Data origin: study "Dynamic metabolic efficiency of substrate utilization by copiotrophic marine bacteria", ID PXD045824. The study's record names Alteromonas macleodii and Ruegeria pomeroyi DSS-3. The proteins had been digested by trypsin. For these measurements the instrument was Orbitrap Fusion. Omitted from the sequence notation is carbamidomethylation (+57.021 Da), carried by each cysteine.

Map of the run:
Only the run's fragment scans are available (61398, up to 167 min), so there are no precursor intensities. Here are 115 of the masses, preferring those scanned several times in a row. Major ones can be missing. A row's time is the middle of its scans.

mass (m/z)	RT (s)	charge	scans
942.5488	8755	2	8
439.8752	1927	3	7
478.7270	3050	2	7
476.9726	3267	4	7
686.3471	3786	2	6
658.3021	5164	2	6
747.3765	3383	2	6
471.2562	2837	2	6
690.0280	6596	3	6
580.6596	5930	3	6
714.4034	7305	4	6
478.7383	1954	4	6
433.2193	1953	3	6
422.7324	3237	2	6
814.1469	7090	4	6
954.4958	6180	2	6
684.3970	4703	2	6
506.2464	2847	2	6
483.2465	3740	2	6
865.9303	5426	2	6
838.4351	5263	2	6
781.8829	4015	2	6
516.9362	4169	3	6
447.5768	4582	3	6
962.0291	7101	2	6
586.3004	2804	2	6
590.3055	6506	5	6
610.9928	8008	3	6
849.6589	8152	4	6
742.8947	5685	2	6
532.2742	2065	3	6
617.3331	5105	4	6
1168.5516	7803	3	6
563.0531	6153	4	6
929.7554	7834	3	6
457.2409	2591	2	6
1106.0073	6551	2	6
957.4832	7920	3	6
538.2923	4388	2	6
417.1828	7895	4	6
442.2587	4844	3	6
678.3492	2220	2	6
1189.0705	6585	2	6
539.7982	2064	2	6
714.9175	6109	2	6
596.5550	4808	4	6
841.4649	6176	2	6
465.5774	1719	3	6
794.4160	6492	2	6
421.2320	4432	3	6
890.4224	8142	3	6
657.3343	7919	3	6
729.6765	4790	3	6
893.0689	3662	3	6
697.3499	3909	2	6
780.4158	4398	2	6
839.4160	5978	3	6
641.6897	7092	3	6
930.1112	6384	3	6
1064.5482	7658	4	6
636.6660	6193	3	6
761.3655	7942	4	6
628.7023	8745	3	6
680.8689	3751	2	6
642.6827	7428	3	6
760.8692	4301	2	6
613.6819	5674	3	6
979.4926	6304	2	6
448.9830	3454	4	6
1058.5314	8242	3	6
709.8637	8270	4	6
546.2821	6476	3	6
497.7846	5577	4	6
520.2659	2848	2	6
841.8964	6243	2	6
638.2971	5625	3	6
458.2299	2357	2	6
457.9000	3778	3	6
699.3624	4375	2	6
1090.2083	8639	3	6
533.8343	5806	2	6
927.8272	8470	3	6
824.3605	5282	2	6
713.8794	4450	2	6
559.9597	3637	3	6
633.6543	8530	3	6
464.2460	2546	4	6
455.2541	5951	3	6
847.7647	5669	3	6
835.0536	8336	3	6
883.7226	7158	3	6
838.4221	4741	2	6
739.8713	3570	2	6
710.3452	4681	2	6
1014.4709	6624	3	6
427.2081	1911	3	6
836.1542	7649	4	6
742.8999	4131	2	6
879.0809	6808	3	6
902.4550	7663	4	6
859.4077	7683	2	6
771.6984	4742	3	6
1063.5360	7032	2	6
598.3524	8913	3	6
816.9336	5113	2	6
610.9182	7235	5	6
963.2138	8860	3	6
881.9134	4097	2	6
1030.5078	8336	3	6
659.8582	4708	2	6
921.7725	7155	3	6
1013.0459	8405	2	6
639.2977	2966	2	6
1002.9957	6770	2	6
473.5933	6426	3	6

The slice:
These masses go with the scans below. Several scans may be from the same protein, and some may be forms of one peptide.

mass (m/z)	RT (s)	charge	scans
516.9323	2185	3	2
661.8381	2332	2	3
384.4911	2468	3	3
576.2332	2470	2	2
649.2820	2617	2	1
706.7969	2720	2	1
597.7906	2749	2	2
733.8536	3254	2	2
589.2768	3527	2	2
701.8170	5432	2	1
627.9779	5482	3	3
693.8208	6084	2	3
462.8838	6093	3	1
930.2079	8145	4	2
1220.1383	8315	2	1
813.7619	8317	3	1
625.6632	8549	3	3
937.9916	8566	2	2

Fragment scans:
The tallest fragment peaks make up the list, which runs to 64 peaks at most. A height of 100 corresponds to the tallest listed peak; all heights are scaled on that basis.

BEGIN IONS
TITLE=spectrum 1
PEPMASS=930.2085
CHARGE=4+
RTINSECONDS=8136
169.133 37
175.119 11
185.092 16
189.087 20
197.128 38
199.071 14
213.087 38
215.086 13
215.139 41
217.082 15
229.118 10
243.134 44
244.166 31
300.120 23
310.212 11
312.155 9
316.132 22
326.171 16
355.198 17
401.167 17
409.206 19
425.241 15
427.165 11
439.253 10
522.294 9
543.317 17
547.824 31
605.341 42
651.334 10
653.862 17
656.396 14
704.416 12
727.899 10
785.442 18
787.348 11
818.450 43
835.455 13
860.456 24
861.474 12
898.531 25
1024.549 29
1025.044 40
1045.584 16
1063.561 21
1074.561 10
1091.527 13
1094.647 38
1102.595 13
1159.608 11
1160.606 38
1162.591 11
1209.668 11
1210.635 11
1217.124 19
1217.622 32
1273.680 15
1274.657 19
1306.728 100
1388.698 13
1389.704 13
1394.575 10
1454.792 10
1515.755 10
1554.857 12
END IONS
Ranking:
1) DTTTGDTLCDAKDPVVLETMTFPDPVIEIAVEPK - 90%
Fragment ions:
y12: 1306.728
y11++: 605.341
y10: 1094.647
y2: 244.166
y10++: 547.824
y8: 898.531
b3-H2O: 300.120
a2: 189.087
internal-PDPV: 409.206
y7: 785.442
y5: 543.317
y3-H2O: 355.198
b4-H2O: 401.167
y12++: 653.862
internal-VEP: 326.171
b2: 217.082
internal-DPVI: 425.241
y6: 656.396
b2-H2O: 199.071
y14: 1554.857
internal-PVI: 310.212
b8-H2O: 787.348
y11: 1209.668
internal-PVIE: 439.253
b13: 1394.575
internal-PDPVIE: 651.334
internal-DPV: 312.155
internal-PDPVI: 522.294

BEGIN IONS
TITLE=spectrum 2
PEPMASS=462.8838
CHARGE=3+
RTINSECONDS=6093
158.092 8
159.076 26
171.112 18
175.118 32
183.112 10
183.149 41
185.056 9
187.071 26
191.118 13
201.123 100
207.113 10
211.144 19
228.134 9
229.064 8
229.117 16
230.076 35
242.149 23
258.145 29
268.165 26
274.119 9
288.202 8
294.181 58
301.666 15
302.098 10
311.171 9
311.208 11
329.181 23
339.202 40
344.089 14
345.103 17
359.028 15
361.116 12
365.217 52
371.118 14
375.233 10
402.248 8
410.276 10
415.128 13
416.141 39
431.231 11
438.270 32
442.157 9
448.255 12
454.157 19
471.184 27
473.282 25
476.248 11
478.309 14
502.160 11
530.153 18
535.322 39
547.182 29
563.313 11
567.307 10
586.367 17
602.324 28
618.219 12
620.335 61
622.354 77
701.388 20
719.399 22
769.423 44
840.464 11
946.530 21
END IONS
Ranking:
1) ADDNMAFSGLAFK - 99%
Fragment ions:
y6: 622.354
y2: 294.181
y3: 365.217
y7: 769.423
y5: 535.322
b4: 416.141
b5: 547.182
internal-SGL: 258.145
y5++: 268.165
a2: 159.076
b2: 187.071
internal-GLA: 242.149
internal-SGLA: 329.181
b5-NH3: 530.153
internal-DDN: 345.103
internal-DNM: 361.116
b6: 618.219
y8: 840.464
y3++: 183.112
b3: 302.098
Apparently also in the isolation window: DLPLGAVVGTSSLR, charge 3, m/z 462.26; its peaks: y1 175.118, b2 229.117, y2 288.202, y3 375.233, y5 563.313, y6 620.335, y7 719.399, y10 946.530

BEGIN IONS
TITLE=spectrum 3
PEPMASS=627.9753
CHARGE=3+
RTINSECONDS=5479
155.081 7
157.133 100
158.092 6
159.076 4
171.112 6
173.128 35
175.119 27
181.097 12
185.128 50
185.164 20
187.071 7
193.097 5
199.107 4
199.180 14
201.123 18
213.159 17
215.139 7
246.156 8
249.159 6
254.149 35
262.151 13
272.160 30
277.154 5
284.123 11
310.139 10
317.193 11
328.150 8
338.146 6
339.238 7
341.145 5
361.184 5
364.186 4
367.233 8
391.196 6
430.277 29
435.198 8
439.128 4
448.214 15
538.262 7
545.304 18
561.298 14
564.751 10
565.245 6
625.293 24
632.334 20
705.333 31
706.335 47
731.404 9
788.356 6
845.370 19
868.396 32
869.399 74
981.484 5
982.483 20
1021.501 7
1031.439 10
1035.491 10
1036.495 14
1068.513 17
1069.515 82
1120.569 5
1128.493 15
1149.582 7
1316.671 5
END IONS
Ranking:
1) LVITPTEPGEGYSFESR - 90%
Fragment ions:
y1: 175.119
y5: 625.293
a2: 185.164
y7: 845.370
b2: 213.159
y10: 1128.493
y2: 262.151
y9: 1031.439
y10++: 564.751
y4: 538.262
y3: 391.196
y6: 788.356
y1-NH3: 158.092
Apparently also in the isolation window: AISLYCDLAAR, charge 2, m/z 626.82; its peaks: b2 185.128, y2 246.156, b3 272.160, y3 317.193, y4 430.277, y5 545.304, y6 705.333, y7 868.396, y8 981.484, y9 1068.513

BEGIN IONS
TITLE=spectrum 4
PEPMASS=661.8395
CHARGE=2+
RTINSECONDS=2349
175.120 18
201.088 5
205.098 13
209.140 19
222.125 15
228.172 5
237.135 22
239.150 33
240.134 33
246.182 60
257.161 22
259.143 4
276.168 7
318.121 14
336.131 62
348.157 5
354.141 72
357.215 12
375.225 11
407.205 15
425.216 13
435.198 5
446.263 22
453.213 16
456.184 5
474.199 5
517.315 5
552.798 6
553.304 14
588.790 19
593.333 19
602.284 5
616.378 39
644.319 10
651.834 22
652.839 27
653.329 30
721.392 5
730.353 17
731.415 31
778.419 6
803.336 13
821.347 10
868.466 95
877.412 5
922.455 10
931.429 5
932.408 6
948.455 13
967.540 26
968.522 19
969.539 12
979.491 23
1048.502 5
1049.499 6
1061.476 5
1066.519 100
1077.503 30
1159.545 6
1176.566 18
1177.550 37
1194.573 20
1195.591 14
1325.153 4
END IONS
Ranking:
1) KQSGGSGQFAEVK - 99%
Fragment ions:
y11: 1066.519
y2: 246.182
y12-NH3: 1177.550
b2-H2O: 239.150
b2-NH3: 240.134
parent-NH3++: 653.329
b11: 1077.503
parent-H2O++: 652.839
y10: 979.491
y4: 446.263
b2: 257.161
y12: 1194.573
y5: 593.333
b12++: 588.790
b12: 1176.566
b8: 730.353
b10: 948.455
y3-H2O: 357.215
y3: 375.225
y9: 922.455
y7: 778.419
y11-NH3: 1049.499
b12-NH3: 1159.545
y2-H2O: 228.172
y11-H2O: 1048.502
b9: 877.412
y6: 721.392
b10-NH3: 931.429
internal-FAE: 348.157
internal-AE: 201.088
b7: 602.284

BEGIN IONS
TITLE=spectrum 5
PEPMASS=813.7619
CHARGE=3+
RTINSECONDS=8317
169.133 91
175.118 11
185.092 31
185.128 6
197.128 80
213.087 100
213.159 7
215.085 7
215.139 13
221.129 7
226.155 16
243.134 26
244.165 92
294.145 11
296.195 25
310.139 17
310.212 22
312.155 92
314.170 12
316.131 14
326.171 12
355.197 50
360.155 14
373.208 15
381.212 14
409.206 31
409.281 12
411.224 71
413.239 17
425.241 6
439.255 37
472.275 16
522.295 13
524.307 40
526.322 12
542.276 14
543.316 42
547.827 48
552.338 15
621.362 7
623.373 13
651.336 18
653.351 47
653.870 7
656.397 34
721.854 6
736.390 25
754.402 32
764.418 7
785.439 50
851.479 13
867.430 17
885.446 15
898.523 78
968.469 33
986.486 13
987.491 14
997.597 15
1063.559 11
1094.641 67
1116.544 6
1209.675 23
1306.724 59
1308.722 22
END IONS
Against scan 1, this peptide measures about 1278.54 Da lighter. The peaks in common include that scan's y6, y7, y8, y10, y10++, y11, y12 and y12++.
Ranking:
1) DPVVLETMTFPDPVIEIAVEPK - 99%
Fragment ions:
b2: 213.087
b3: 312.155
y2: 244.165
internal-PV-CO: 169.133
internal-PV: 197.128
y8: 898.523
b4: 411.224
y10: 1094.641
y12: 1306.724
y3-H2O: 355.197
y7: 785.439
y10++: 547.827
b6: 653.351
y5: 543.316
b5: 524.307
internal-PVIE: 439.255
y6: 656.397
b9-H2O: 968.469
b7: 754.402
a2: 185.092
internal-PDPV: 409.206
internal-LE: 243.134
b7-H2O: 736.390
internal-PVV: 296.195
y11: 1209.675
internal-PVI: 310.212
internal-PDPVIE: 651.336
internal-PDP: 310.139
b8-H2O: 867.430
internal-EIAV: 413.239
y4: 472.275
y2-H2O: 226.155
b8: 885.446
internal-PVIEI: 552.338
y3: 373.208
y9: 997.597
b9 isotope: 987.491
internal-FPD: 360.155
internal-PVIEIA: 623.373
internal-PDPVI: 522.295
b9: 986.486
internal-LE-CO: 215.139
internal-PVVL: 409.281
internal-VEP: 326.171
internal-EIA: 314.170
b3-H2O: 294.145
internal-VL: 213.159
y12++: 653.870
internal-IA: 185.128
internal-DPVI: 425.241

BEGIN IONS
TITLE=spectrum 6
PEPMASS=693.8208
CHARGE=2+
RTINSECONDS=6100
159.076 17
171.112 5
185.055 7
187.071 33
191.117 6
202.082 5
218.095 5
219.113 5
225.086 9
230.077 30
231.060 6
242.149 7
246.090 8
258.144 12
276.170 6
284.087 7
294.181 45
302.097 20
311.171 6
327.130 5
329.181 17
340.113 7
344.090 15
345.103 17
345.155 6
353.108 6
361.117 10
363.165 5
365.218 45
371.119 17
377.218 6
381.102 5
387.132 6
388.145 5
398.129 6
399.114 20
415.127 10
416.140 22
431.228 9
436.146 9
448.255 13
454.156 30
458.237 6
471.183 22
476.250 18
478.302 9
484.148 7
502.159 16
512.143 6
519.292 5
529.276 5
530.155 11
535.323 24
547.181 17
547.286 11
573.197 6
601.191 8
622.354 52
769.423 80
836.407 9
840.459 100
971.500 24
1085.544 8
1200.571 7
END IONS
Same neutral mass as scan 2, in a different charge state and at about the same time. The peaks in common include that scan's b4, b5, y2, y3, y5, y6, y7 and y8.
Ranking:
1) ADDNMAFSGLAFK - 99%
Fragment ions:
y8: 840.459
y7: 769.423
y6: 622.354
y3: 365.218
y2: 294.181
b2: 187.071
internal-DN: 230.077
y5: 535.323
y9: 971.500
b4: 416.140
b4-NH3: 399.114
b3: 302.097
internal-SGLA: 329.181
a2: 159.076
b5: 547.181
internal-DDN: 345.103
internal-SGL: 258.144
b5-NH3: 530.155
internal-DNM: 361.117
y4: 478.302
y10: 1085.544
b6-NH3: 601.191
internal-NM: 246.090
internal-GLA: 242.149
y11: 1200.571
b3-H2O: 284.087
internal-AF-CO: 191.117
y2-H2O: 276.170
internal-DD: 231.060
b4-H2O: 398.129
internal-AF: 219.113
internal-DN-CO: 202.082
internal-NM-CO: 218.095
internal-GL: 171.112
internal-AFSG: 363.165
a4: 388.145

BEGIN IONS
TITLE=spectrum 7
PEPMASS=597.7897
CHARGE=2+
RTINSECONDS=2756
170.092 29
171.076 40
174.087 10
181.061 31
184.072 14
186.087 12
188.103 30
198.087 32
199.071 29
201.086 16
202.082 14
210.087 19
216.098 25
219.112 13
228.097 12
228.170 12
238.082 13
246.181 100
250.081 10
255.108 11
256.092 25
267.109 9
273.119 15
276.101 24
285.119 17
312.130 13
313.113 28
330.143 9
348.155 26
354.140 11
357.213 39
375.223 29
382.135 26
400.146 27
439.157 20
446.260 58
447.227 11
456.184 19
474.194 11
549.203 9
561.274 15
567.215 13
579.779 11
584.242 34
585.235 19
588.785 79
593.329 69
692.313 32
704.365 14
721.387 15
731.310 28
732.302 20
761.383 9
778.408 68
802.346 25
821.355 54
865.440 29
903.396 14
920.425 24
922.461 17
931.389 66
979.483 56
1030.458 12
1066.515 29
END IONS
Relative to scan 4, the neutral mass is about 128.10 Da lighter. Recurring here: scan 4's y3, y4, y5, y6, y7, y9, y10 and y11. Shifted by that mass: that scan's b7 to 474.194 (b6 here).
Ranking:
1) QSGGSGQFAEVK - 99%
Fragment ions:
y2: 246.181
parent-H2O++: 588.785
y5: 593.329
y7: 778.408
b10-H2O: 931.389
y4: 446.260
y10: 979.483
y3-H2O: 357.213
b7-H2O: 584.242
b2-H2O: 198.087
a2: 188.103
b2-NH3: 199.071
y8: 865.440
y11: 1066.515
y3: 375.223
b4-NH3: 313.113
b8-H2O: 731.310
b5-NH3: 400.146
internal-FAE: 348.155
b3-NH3: 256.092
b2: 216.098
b9-H2O: 802.346
b6-H2O: 456.184
y9: 922.461
internal-AE: 201.086
b3: 273.119
y6: 721.387
internal-SGG-H2O: 184.072
y6-NH3: 704.365
internal-SGG: 202.082
internal-FA: 219.112
b4-H2O: 312.130
b11-H2O: 1030.458
internal-GQ: 186.087
y2-H2O: 228.170
b3-H2O: 255.108
b6: 474.194
internal-FAEV: 447.227
y7-NH3: 761.383
b4: 330.143

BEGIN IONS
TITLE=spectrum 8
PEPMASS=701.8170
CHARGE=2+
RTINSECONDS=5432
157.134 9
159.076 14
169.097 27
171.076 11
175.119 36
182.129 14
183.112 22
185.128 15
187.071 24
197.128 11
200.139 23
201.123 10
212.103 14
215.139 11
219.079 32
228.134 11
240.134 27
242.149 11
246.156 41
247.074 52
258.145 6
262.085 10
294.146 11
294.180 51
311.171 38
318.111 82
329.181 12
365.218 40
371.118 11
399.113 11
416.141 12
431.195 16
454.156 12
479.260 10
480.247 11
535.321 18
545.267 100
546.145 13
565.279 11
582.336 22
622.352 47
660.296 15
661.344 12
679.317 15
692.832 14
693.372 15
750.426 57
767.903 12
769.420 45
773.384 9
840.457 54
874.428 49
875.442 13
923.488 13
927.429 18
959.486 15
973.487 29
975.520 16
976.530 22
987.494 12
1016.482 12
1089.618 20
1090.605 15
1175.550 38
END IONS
Compared with scan 2, the neutral mass is about 15.99 Da heavier. Shared peaks include scan 2's b2, b4, y2, y3, y5, y6, y7 and y8.
Ranking:
1) ADDNM[Oxidation]AFSGLAFK - 99%
Fragment ions:
y8: 840.457
y2: 294.180
y6: 622.352
y7: 769.420
y3: 365.218
internal-SGL-H2O: 240.134
b2: 187.071
y5: 535.321
a2: 159.076
b5-NH3: 546.145
internal-SGLA: 329.181
b4: 416.141
y9: 987.494
b4-NH3: 399.113
internal-GLA: 242.149
internal-SGL: 258.145
Apparently also in the isolation window: DMALVTIDPSDAR, charge 2, m/z 702.34; its peaks: y1 175.119, y2 246.156, b2 247.074, b3 318.111, b4 431.195, y5 545.267, y6 660.296, y8 874.428, y9 973.487

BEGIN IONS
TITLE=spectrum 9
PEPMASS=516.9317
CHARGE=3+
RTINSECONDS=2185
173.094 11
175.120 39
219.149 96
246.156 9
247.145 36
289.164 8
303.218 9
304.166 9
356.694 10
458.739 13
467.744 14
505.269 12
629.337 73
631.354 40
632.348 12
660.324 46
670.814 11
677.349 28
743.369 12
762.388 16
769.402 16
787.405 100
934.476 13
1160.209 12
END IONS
Ranking:
1) TKGDQEKMSQGLAR - 90%
Fragment ions:
b7: 787.405
y12++: 660.324
y6: 631.354
y1: 175.120
y7: 762.388
y2: 246.156

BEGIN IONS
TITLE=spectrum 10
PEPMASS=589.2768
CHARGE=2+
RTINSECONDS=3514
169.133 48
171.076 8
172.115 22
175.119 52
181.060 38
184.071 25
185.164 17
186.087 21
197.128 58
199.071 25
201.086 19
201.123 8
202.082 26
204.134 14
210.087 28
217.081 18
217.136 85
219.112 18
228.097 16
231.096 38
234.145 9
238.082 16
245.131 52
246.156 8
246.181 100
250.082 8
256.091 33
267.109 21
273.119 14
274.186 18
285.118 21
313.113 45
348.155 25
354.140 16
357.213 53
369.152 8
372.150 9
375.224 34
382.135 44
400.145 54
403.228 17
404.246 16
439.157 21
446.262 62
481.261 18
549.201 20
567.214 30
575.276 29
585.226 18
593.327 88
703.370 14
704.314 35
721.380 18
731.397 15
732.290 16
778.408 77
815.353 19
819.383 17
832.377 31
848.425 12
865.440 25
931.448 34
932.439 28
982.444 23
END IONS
Against scan 7, the neutral mass is about 17.03 Da lighter. Recurring here: that scan's y2, y3, y4, y5, y6, y7 and y8. Shifted by that mass: scan 7's b2 to 199.071, b3 to 256.091, b4 to 313.113.
Ranking:
1) [Gln->pyro-Glu]-QSGGSGQFAEVK - 99%
Fragment ions:
y2: 246.181
y5: 593.327
y7: 778.408
y4: 446.262
b5: 400.145
y3-H2O: 357.213
b4: 313.113
b5-H2O: 382.135
b2-H2O: 181.060
y3: 375.224
b3: 256.091
b7-H2O: 567.214
internal-SGG: 202.082
y8: 865.440
b2: 199.071
internal-FAE: 348.155
internal-SGG-H2O: 184.071
internal-GQ: 186.087
b6-H2O: 439.157
a4: 285.118
internal-AE: 201.086
internal-FA: 219.112
b7: 585.226
y6: 721.380
b3-H2O: 238.082
a3: 228.097
b8: 732.290
internal-SGQ: 273.119
y6-H2O: 703.370
a5: 372.150
a2: 171.076
Apparently also in the isolation window: MLVQEGDEVR, charge 2, m/z 588.29; its peaks: y1 175.119, b2 245.131, y2 274.186, y3 403.228, y5 575.276, y6 704.314, y7 832.377, y8 931.448

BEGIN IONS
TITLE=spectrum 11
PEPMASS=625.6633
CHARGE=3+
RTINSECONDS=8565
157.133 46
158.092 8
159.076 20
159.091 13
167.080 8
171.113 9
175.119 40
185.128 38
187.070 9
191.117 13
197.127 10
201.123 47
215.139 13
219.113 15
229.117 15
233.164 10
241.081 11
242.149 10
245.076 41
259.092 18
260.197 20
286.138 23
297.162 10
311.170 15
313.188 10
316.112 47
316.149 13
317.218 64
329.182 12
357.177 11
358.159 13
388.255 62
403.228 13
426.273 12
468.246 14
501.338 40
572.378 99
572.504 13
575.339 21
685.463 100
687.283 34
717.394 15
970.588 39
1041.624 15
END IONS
Ranking:
1) EEIDEAFAGDIIALAGLK - 99%
Fragment ions:
y7: 685.463
y6: 572.378
y3: 317.218
y4: 388.255
internal-ID-CO: 201.123
internal-DEA: 316.112
internal-IA-CO: 157.133
internal-DE: 245.076
y5: 501.338
y10: 970.588
internal-IA: 185.128
b6: 687.283
internal-GDI: 286.138
y2: 260.197
b2: 259.092
y11: 1041.624
internal-ID: 229.117
internal-AF: 219.113
internal-EID: 358.159
internal-AF-CO: 191.117
b2-H2O: 241.081
internal-AGDI: 357.177
internal-ALAG: 313.188
internal-LAG: 242.149
internal-GL: 171.113

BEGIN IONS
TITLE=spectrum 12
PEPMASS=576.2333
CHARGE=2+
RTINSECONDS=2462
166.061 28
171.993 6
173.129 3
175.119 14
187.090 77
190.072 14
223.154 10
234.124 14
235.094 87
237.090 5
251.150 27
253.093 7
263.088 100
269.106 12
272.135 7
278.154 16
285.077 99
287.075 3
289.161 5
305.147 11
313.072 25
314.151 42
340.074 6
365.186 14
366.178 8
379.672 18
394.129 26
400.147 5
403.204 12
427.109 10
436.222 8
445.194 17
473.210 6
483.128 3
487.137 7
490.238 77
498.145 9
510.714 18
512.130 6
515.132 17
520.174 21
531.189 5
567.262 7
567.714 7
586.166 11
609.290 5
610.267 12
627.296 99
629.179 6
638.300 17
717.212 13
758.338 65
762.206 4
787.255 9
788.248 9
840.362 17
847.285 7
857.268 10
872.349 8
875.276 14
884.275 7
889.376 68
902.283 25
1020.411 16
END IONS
Ranking:
1) MMMMHSNNR - 99%
Fragment ions:
b2: 263.088
y5: 627.296
a2: 235.094
y4: 490.238
y7: 889.376
y6: 758.338
y5++: 314.151
b3: 394.129
y8++: 510.714
y6++: 379.672
y7++: 445.194
y8: 1020.411
y1: 175.119
internal-MH: 269.106
y3: 403.204
y5-NH3: 610.267
y5-H2O++: 305.147
y7-NH3: 872.349
parent-NH3++: 567.714
y2-NH3: 272.135
y4-NH3: 473.210
y5-H2O: 609.290
y2: 289.161
internal-MMH: 400.147
internal-MMMH: 531.189

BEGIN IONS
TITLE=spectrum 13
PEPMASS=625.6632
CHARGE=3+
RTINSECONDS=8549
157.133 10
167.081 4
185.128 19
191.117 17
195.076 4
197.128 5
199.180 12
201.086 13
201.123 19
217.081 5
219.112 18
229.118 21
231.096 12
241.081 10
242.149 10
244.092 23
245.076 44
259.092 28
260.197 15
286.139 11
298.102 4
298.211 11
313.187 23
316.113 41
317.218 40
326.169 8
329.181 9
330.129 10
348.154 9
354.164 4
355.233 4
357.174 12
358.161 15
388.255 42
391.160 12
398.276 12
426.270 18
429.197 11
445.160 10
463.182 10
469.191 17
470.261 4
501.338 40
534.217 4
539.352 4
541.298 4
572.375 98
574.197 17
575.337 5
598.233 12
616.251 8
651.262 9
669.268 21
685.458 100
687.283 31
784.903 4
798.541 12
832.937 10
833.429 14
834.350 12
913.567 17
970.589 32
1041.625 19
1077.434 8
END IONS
The same precursor as scan 11 and at about the same time. Shared peaks include scan 11's y2, y3, y4, y5, y6, y7, y10 and y11.
Ranking:
1) EEIDEAFAGDIIALAGLK - 99%
Fragment ions:
y7: 685.458
y6: 572.375
internal-DE: 245.076
y4: 388.255
internal-DEA: 316.113
y3: 317.218
y5: 501.338
y10: 970.589
b6: 687.283
b2: 259.092
internal-AGD: 244.092
internal-ALAG: 313.187
b6-H2O: 669.268
internal-ID: 229.118
internal-IA: 185.128
internal-ID-CO: 201.123
y11: 1041.625
internal-AF: 219.112
internal-AF-CO: 191.117
y9: 913.567
b4-H2O: 469.191
internal-EID: 358.161
y2: 260.197
internal-EA: 201.086
y8: 798.541
b5-H2O: 598.233
internal-AGDI: 357.174
b7: 834.350
internal-FAGD: 391.160
a2: 231.096
internal-GDI: 286.139
internal-IIA: 298.211
internal-IDEA: 429.197
internal-IA-CO: 157.133
internal-LAG: 242.149
b2-H2O: 241.081
internal-DEAF: 463.182
internal-EAF: 348.154
b10: 1077.434
b5: 616.251
internal-DE-CO: 217.081
internal-DEA-H2O: 298.102
internal-LAGL: 355.233
b3-H2O: 354.164

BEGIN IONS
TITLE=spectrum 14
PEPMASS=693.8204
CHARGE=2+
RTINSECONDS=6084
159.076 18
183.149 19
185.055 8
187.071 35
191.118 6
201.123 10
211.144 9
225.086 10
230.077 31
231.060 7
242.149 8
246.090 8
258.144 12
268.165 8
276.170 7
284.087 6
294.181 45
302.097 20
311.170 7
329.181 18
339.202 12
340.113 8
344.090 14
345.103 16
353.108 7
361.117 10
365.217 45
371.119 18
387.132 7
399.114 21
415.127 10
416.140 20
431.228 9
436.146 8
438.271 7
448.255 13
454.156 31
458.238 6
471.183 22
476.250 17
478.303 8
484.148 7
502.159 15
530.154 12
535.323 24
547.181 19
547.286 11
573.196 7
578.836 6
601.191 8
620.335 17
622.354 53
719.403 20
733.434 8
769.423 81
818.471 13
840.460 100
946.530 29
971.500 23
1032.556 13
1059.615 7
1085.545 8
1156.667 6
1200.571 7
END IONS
The same precursor as scan 6 and at about the same time. Recurring here: scan 6's y4, y5, y6, y7, y8, y9, y10 and y11.
Ranking:
1) ADDNMAFSGLAFK - 99%
Fragment ions:
y8: 840.460
y7: 769.423
y6: 622.354
y2: 294.181
y3: 365.217
b2: 187.071
internal-DN: 230.077
y5: 535.323
y9: 971.500
b4-NH3: 399.114
b3: 302.097
b4: 416.140
b5: 547.181
internal-SGLA: 329.181
a2: 159.076
internal-DDN: 345.103
internal-SGL: 258.144
b5-NH3: 530.154
internal-DNM: 361.117
b6-NH3: 601.191
y10: 1085.545
y4: 478.303
internal-GLA: 242.149
internal-NM: 246.090
y2-H2O: 276.170
y11: 1200.571
internal-DD: 231.060
b3-H2O: 284.087

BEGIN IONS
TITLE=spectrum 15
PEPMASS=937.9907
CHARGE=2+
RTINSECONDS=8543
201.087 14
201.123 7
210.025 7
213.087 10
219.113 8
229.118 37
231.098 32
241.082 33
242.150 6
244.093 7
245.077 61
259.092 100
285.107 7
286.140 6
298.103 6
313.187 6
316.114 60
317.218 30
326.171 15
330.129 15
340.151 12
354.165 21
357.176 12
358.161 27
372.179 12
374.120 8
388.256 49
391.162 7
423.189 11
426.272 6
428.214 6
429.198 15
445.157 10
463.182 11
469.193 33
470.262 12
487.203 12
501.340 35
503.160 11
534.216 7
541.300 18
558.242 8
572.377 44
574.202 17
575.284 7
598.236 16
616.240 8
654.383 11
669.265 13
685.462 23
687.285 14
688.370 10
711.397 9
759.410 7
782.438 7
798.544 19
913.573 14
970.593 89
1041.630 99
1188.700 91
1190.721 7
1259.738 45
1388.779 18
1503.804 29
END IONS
The same neutral mass as scan 13, at another charge and at about the same time. Shared peaks include that scan's y4, y5, y6, y7, y8, y9, y10 and y11.
Ranking:
1) EEIDEAFAGDIIALAGLK - 99%
Fragment ions:
b2: 259.092
y11: 1041.630
y12: 1188.700
y10: 970.593
internal-DE: 245.077
internal-DEA: 316.114
y4: 388.256
y13: 1259.738
y6: 572.377
internal-ID: 229.118
y5: 501.340
b4-H2O: 469.193
b2-H2O: 241.082
a2: 231.098
y3: 317.218
y15: 1503.804
internal-EID: 358.161
y7: 685.462
b3-H2O: 354.165
y8: 798.544
y14: 1388.779
b5-H2O: 598.236
internal-IDEA: 429.198
internal-EA: 201.087
y9: 913.573
b6: 687.285
internal-EID-H2O: 340.151
internal-AGDI: 357.176
b4: 487.203
b3: 372.179
internal-DEAF: 463.182
internal-AF: 219.113
b5: 616.240
internal-ID-CO: 201.123
internal-FAGD: 391.162
internal-AGD: 244.093
internal-ALAG: 313.187
internal-LAG: 242.150
internal-DEA-H2O: 298.103
internal-GDI: 286.140

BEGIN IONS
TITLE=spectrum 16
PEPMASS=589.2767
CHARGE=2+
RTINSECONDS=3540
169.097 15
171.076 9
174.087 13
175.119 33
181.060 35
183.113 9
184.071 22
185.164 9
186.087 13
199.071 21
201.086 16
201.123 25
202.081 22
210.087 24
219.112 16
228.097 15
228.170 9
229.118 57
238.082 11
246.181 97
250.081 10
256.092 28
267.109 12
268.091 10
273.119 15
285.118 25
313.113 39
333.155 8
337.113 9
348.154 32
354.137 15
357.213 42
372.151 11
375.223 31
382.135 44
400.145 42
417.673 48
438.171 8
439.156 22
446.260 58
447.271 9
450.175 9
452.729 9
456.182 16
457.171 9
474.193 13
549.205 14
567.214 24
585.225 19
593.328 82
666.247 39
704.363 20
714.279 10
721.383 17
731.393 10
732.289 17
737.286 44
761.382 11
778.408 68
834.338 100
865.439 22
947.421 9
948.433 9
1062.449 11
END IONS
Same precursor as scan 10 and at about the same time. Recurring here: scan 10's b8, y2, y3, y4, y5, y6, y7 and y8.
Ranking:
1) [Gln->pyro-Glu]-QSGGSGQFAEVK - 99%
Fragment ions:
y2: 246.181
y5: 593.328
y7: 778.408
y4: 446.260
b5-H2O: 382.135
b5: 400.145
y3-H2O: 357.213
b4: 313.113
b2-H2O: 181.060
internal-FAE: 348.154
y3: 375.223
b3: 256.092
a4: 285.118
b7-H2O: 567.214
internal-SGG: 202.081
b6-H2O: 439.156
internal-SGG-H2O: 184.071
y8: 865.439
b2: 199.071
y6-NH3: 704.363
b7: 585.225
b8: 732.289
y6: 721.383
internal-FA: 219.112
internal-AE: 201.086
a3: 228.097
internal-SGQ: 273.119
internal-GQ: 186.087
a5: 372.151
b3-H2O: 238.082
y7-NH3: 761.382
b8-H2O: 714.279
a2: 171.076
b6: 457.171
y9-H2O++: 452.729
y2-H2O: 228.170
internal-GQF: 333.155
Apparently also in the isolation window: IDLPASECDR, charge 2, m/z 588.27; its peaks: y1 175.119, b2 229.118, y3 450.175, y5 666.247, y6 737.286, y7 834.338, y8 947.421, y9 1062.449

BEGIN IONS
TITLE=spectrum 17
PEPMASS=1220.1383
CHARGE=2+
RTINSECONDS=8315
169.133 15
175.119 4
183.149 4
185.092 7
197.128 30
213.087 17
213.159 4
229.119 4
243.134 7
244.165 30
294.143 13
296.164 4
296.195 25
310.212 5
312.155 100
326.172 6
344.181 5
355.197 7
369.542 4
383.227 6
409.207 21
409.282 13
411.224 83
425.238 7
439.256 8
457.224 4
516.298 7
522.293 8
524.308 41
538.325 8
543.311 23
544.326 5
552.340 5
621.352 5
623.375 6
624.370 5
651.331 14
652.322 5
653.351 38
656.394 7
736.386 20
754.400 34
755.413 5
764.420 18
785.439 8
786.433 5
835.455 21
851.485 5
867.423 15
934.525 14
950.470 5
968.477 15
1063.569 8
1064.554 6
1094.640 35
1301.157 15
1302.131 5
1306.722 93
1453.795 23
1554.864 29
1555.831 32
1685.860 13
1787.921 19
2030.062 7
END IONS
Same neutral mass as scan 5, at another charge and at about the same time. The peaks in common include that scan's b6, b7, y2, y5, y6, y7, y10 and y12.
Ranking:
1) DPVVLETMTFPDPVIEIAVEPK - 99%
Fragment ions:
b3: 312.155
y12: 1306.722
b4: 411.224
b5: 524.308
b6: 653.351
y10: 1094.640
b7: 754.400
internal-PV: 197.128
y2: 244.165
internal-PVV: 296.195
y5: 543.311
y13: 1453.795
internal-PDPV: 409.207
b7-H2O: 736.386
b2: 213.087
internal-PV-CO: 169.133
b9-H2O: 968.477
b8-H2O: 867.423
internal-PDPVIE: 651.331
internal-PVVL: 409.282
y15: 1685.860
b3-H2O: 294.143
y7: 785.439
internal-PDPVI: 522.293
internal-PVVLE: 538.325
internal-PVIE: 439.256
y3-H2O: 355.197
internal-LE: 243.134
y6: 656.394
internal-DPVI: 425.238
a2: 185.092
internal-PVIEIA: 623.375
internal-VEP: 326.172
y19++: 1064.554
a4: 383.227
internal-LET: 344.181
internal-PVI: 310.212
internal-PVIEI: 552.340
internal-VL: 213.159
internal-VE: 229.119

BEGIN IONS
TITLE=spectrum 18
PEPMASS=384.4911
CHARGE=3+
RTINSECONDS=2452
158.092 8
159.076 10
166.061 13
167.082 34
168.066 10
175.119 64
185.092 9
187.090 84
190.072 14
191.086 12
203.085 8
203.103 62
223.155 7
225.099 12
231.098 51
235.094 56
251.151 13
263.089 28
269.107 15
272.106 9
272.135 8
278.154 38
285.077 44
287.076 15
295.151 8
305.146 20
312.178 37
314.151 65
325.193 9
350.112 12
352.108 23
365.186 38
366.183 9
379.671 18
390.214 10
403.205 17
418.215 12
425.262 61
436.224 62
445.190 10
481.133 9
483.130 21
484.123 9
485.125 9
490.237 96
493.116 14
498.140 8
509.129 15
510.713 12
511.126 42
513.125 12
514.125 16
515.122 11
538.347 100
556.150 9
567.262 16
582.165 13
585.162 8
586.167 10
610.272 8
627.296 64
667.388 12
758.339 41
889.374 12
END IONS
Same neutral mass as scan 12, in a different charge state and at about the same time. The peaks in common include that scan's y4, y5, y5++, y6, y6++, y7, y7++ and y8++.
Ranking:
1) MMMMHSNNR - 99%
Fragment ions:
y4: 490.237
y5++: 314.151
y1: 175.119
y5: 627.296
a2: 235.094
y6: 758.339
b2: 263.089
y5-H2O++: 305.146
y6++: 379.671
y3: 403.205
y8++: 510.713
y7: 889.374
y7++: 445.190
y2-NH3: 272.135
y1-NH3: 158.092
y5-NH3: 610.272

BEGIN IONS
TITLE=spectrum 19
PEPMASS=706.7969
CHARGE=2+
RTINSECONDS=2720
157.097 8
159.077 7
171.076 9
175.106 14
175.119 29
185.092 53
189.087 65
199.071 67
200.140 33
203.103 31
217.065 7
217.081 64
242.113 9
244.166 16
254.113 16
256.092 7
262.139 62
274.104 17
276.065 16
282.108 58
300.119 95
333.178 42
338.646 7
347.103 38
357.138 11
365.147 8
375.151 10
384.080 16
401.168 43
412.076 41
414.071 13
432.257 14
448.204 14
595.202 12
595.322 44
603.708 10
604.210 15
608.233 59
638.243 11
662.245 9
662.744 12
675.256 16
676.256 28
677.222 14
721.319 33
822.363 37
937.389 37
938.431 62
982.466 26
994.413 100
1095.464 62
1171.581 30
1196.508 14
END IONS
Ranking:
1) DTTTGDTLCDAKD - 99%
Fragment ions:
y9: 994.413
b3-H2O: 300.119
b2-H2O: 199.071
a2: 189.087
b2: 217.081
y2: 262.139
y10: 1095.464
y5: 608.233
internal-TT-H2O: 185.092
b4-H2O: 401.168
y3: 333.178
internal-CDA: 347.103
y7: 822.363
y8: 937.389
internal-AK: 200.140
y6: 721.319
internal-TT: 203.103
internal-TGD: 274.104
internal-CD: 276.065
internal-TT-CO: 175.106
y11: 1196.508
y4: 448.204
internal-TTGD: 375.151
internal-TGD-H2O: 256.092
internal-TG: 159.077

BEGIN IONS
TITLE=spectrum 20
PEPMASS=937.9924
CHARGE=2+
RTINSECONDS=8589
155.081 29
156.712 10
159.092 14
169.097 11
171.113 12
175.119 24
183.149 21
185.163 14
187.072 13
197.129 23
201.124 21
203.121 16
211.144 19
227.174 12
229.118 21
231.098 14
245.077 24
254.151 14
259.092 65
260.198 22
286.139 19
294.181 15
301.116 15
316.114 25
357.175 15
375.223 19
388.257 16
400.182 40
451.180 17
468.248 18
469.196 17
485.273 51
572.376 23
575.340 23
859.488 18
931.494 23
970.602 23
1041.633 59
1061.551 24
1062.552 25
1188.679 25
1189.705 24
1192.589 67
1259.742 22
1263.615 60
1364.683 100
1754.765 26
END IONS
The same neutral mass as scan 11, at another charge and at about the same time. Recurring here: scan 11's b2, y2, y4, y6, y10 and y11.
Ranking:
1) EEIDEAFAGDIIALAGLK - 90%
Fragment ions:
b2: 259.092
y11: 1041.633
y12: 1188.679
internal-DEA: 316.114
y6: 572.376
y10: 970.602
y13: 1259.742
y2: 260.198
internal-GDI: 286.139
b4-H2O: 469.196
y4: 388.257
internal-AGDI: 357.175
a2: 231.098

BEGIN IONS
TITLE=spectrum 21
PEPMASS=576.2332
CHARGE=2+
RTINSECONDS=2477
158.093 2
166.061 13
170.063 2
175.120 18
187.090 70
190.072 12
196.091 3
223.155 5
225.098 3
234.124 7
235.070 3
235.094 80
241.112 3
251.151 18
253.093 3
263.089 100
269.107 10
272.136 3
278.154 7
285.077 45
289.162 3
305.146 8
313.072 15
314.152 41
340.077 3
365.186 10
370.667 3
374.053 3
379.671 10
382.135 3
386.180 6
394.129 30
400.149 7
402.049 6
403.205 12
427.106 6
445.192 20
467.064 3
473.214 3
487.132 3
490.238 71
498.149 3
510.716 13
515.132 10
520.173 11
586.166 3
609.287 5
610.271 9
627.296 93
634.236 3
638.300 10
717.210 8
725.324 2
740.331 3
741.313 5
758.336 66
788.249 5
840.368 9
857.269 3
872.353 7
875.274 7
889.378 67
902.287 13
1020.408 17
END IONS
Same precursor as scan 12 and at about the same time. The peaks in common include scan 12's y4, y5, y5++, y6, y6++, y7, y7++ and y8++.
Ranking:
1) MMMMHSNNR - 99%
Fragment ions:
b2: 263.089
y5: 627.296
a2: 235.094
y4: 490.238
y7: 889.378
y6: 758.336
y5++: 314.152
b3: 394.129
y7++: 445.192
y1: 175.120
y8++: 510.716
y3: 403.205
internal-MH: 269.107
y6++: 379.671
y5-NH3: 610.271
y5-H2O++: 305.146
y7-NH3: 872.353
internal-MMH: 400.149
y3-NH3: 386.180
y5-H2O: 609.287
y6-NH3: 741.313
y2: 289.162
y4-NH3: 473.214
internal-MH-CO: 241.112
internal-HS: 225.098
y2-NH3: 272.136
y6-H2O++: 370.667
y6-H2O: 740.331
y1-NH3: 158.093

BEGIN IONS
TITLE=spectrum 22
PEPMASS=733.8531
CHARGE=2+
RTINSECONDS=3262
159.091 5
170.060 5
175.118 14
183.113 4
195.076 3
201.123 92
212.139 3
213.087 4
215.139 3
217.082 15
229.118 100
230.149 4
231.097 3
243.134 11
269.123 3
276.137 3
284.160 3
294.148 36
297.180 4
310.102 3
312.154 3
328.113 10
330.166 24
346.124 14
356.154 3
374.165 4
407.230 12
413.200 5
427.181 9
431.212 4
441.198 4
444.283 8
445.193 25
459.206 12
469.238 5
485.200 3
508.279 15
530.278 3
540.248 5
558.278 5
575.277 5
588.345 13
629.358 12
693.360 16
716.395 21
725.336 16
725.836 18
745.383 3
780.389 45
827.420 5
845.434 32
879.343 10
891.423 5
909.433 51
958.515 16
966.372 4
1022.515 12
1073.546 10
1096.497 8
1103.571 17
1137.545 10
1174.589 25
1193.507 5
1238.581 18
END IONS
Ranking:
1) VETDIESGQTIM[Oxidation]K - 50%
2) VETDLESGQTIM[Oxidation]K - 50%
The I/L forms fit the peaks equally well.
Fragment ions under the best match:
b2: 229.118
a2: 201.123
y8: 909.433
y7: 780.389
y2: 294.148
y8-CH4SO: 845.434
y11-CH4SO: 1174.589
b4: 445.193
b3: 330.166
y7-CH4SO: 716.395
y11: 1238.581
parent-NH3++ isotope: 725.836
parent-NH3++: 725.336
y6: 693.360
y9-CH4SO: 958.515
internal-TD: 217.082
y4: 508.279
internal-ETD: 346.124
y9: 1022.515
y3: 407.230
y6-CH4SO: 629.358
internal-ETDI: 459.206
internal-IE: 243.134
y10-CH4SO: 1073.546
y10: 1137.545
internal-ETD-H2O: 328.113
b4-H2O: 427.181
y4-CH4SO: 444.283
y8-H2O: 891.423
b5: 558.278
y2-CH4SO: 230.149
internal-SGQT: 374.165
internal-ET-H2O: 213.087
a5: 530.278
b3-H2O: 312.154
internal-TI: 215.139
internal-ET: 231.097
y2-H2O: 276.137

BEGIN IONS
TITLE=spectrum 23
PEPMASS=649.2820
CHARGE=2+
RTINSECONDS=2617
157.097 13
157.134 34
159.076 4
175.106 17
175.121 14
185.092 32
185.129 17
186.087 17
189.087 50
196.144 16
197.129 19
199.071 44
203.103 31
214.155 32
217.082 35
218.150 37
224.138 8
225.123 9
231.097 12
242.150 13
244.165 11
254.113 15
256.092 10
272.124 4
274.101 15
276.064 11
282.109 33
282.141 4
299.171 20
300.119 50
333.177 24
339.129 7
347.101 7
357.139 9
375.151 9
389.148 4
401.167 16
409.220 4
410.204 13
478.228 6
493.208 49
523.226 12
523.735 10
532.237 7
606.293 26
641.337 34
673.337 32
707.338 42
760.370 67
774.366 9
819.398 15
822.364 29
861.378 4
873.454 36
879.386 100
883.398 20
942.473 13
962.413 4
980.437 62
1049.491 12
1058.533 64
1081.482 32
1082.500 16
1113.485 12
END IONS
Against scan 19, the neutral mass is about 115.03 Da lighter. Recurring here: scan 19's b2. Moved by the same mass: scan 19's y3 to 218.150 (y2 here), y4 to 333.177 (y3 here), y5 to 493.208 (y4 here), y6 to 606.293 (y5 here), y7 to 707.338 (y6 here).
Ranking:
1) DTTTGDTLCDAK - 99%
Fragment ions:
y8: 879.386
y9: 980.437
b3-H2O: 300.119
a2: 189.087
y4: 493.208
b2-H2O: 199.071
y6: 707.338
y2: 218.150
b2: 217.082
internal-TT-H2O: 185.092
y10: 1081.482
internal-TT: 203.103
y7: 822.364
y5: 606.293
y3: 333.177
internal-TT-CO: 175.106
b4-H2O: 401.167
internal-TGD: 274.101
internal-CD: 276.064
internal-TGD-H2O: 256.092
internal-TTGD: 375.151
internal-CDA: 347.101
y10-H2O++: 532.237
internal-TG: 159.076
y8-H2O: 861.378
internal-LCD: 389.148

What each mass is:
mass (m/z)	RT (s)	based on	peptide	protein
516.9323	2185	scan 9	TKGDQEKMSQGLAR	fusA
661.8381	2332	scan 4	KQSGGSGQFAEVK	fusA
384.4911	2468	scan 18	MMMMHSNNR	fusA
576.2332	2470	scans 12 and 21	MMMMHSNNR	fusA
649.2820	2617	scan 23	DTTTGDTLCDAK	fusA
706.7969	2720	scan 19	DTTTGDTLCDAKD	fusA
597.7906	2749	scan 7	QSGGSGQFAEVK	fusA
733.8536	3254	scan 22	VETDIESGQTIM[Oxidation]K (I or L uncertain)	fusA
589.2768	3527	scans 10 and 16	[Gln->pyro-Glu]-QSGGSGQFAEVK	fusA
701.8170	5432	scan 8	ADDNM[Oxidation]AFSGLAFK	fusA
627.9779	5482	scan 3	LVITPTEPGEGYSFESR	fusA
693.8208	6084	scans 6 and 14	ADDNMAFSGLAFK	fusA
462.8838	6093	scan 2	ADDNMAFSGLAFK	fusA
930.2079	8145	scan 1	DTTTGDTLCDAKDPVVLETMTFPDPVIEIAVEPK	fusA
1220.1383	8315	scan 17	DPVVLETMTFPDPVIEIAVEPK	fusA
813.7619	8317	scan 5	DPVVLETMTFPDPVIEIAVEPK	fusA
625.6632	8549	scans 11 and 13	EEIDEAFAGDIIALAGLK	fusA
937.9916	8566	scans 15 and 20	EEIDEAFAGDIIALAGLK	fusA

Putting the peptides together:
- Scans 1, 2, 3, 4, 5, 6, 7, 8, 9, 10, 11, 12, 13, 14, 15, 16, 17, 18, 19, 20, 21, 22 and 23: 12 peptides of Elongation factor G (fusA, Q5LMR4). These scans cover residues 317-329, 369-443, 453-465 and 512-541 of its 705 residues.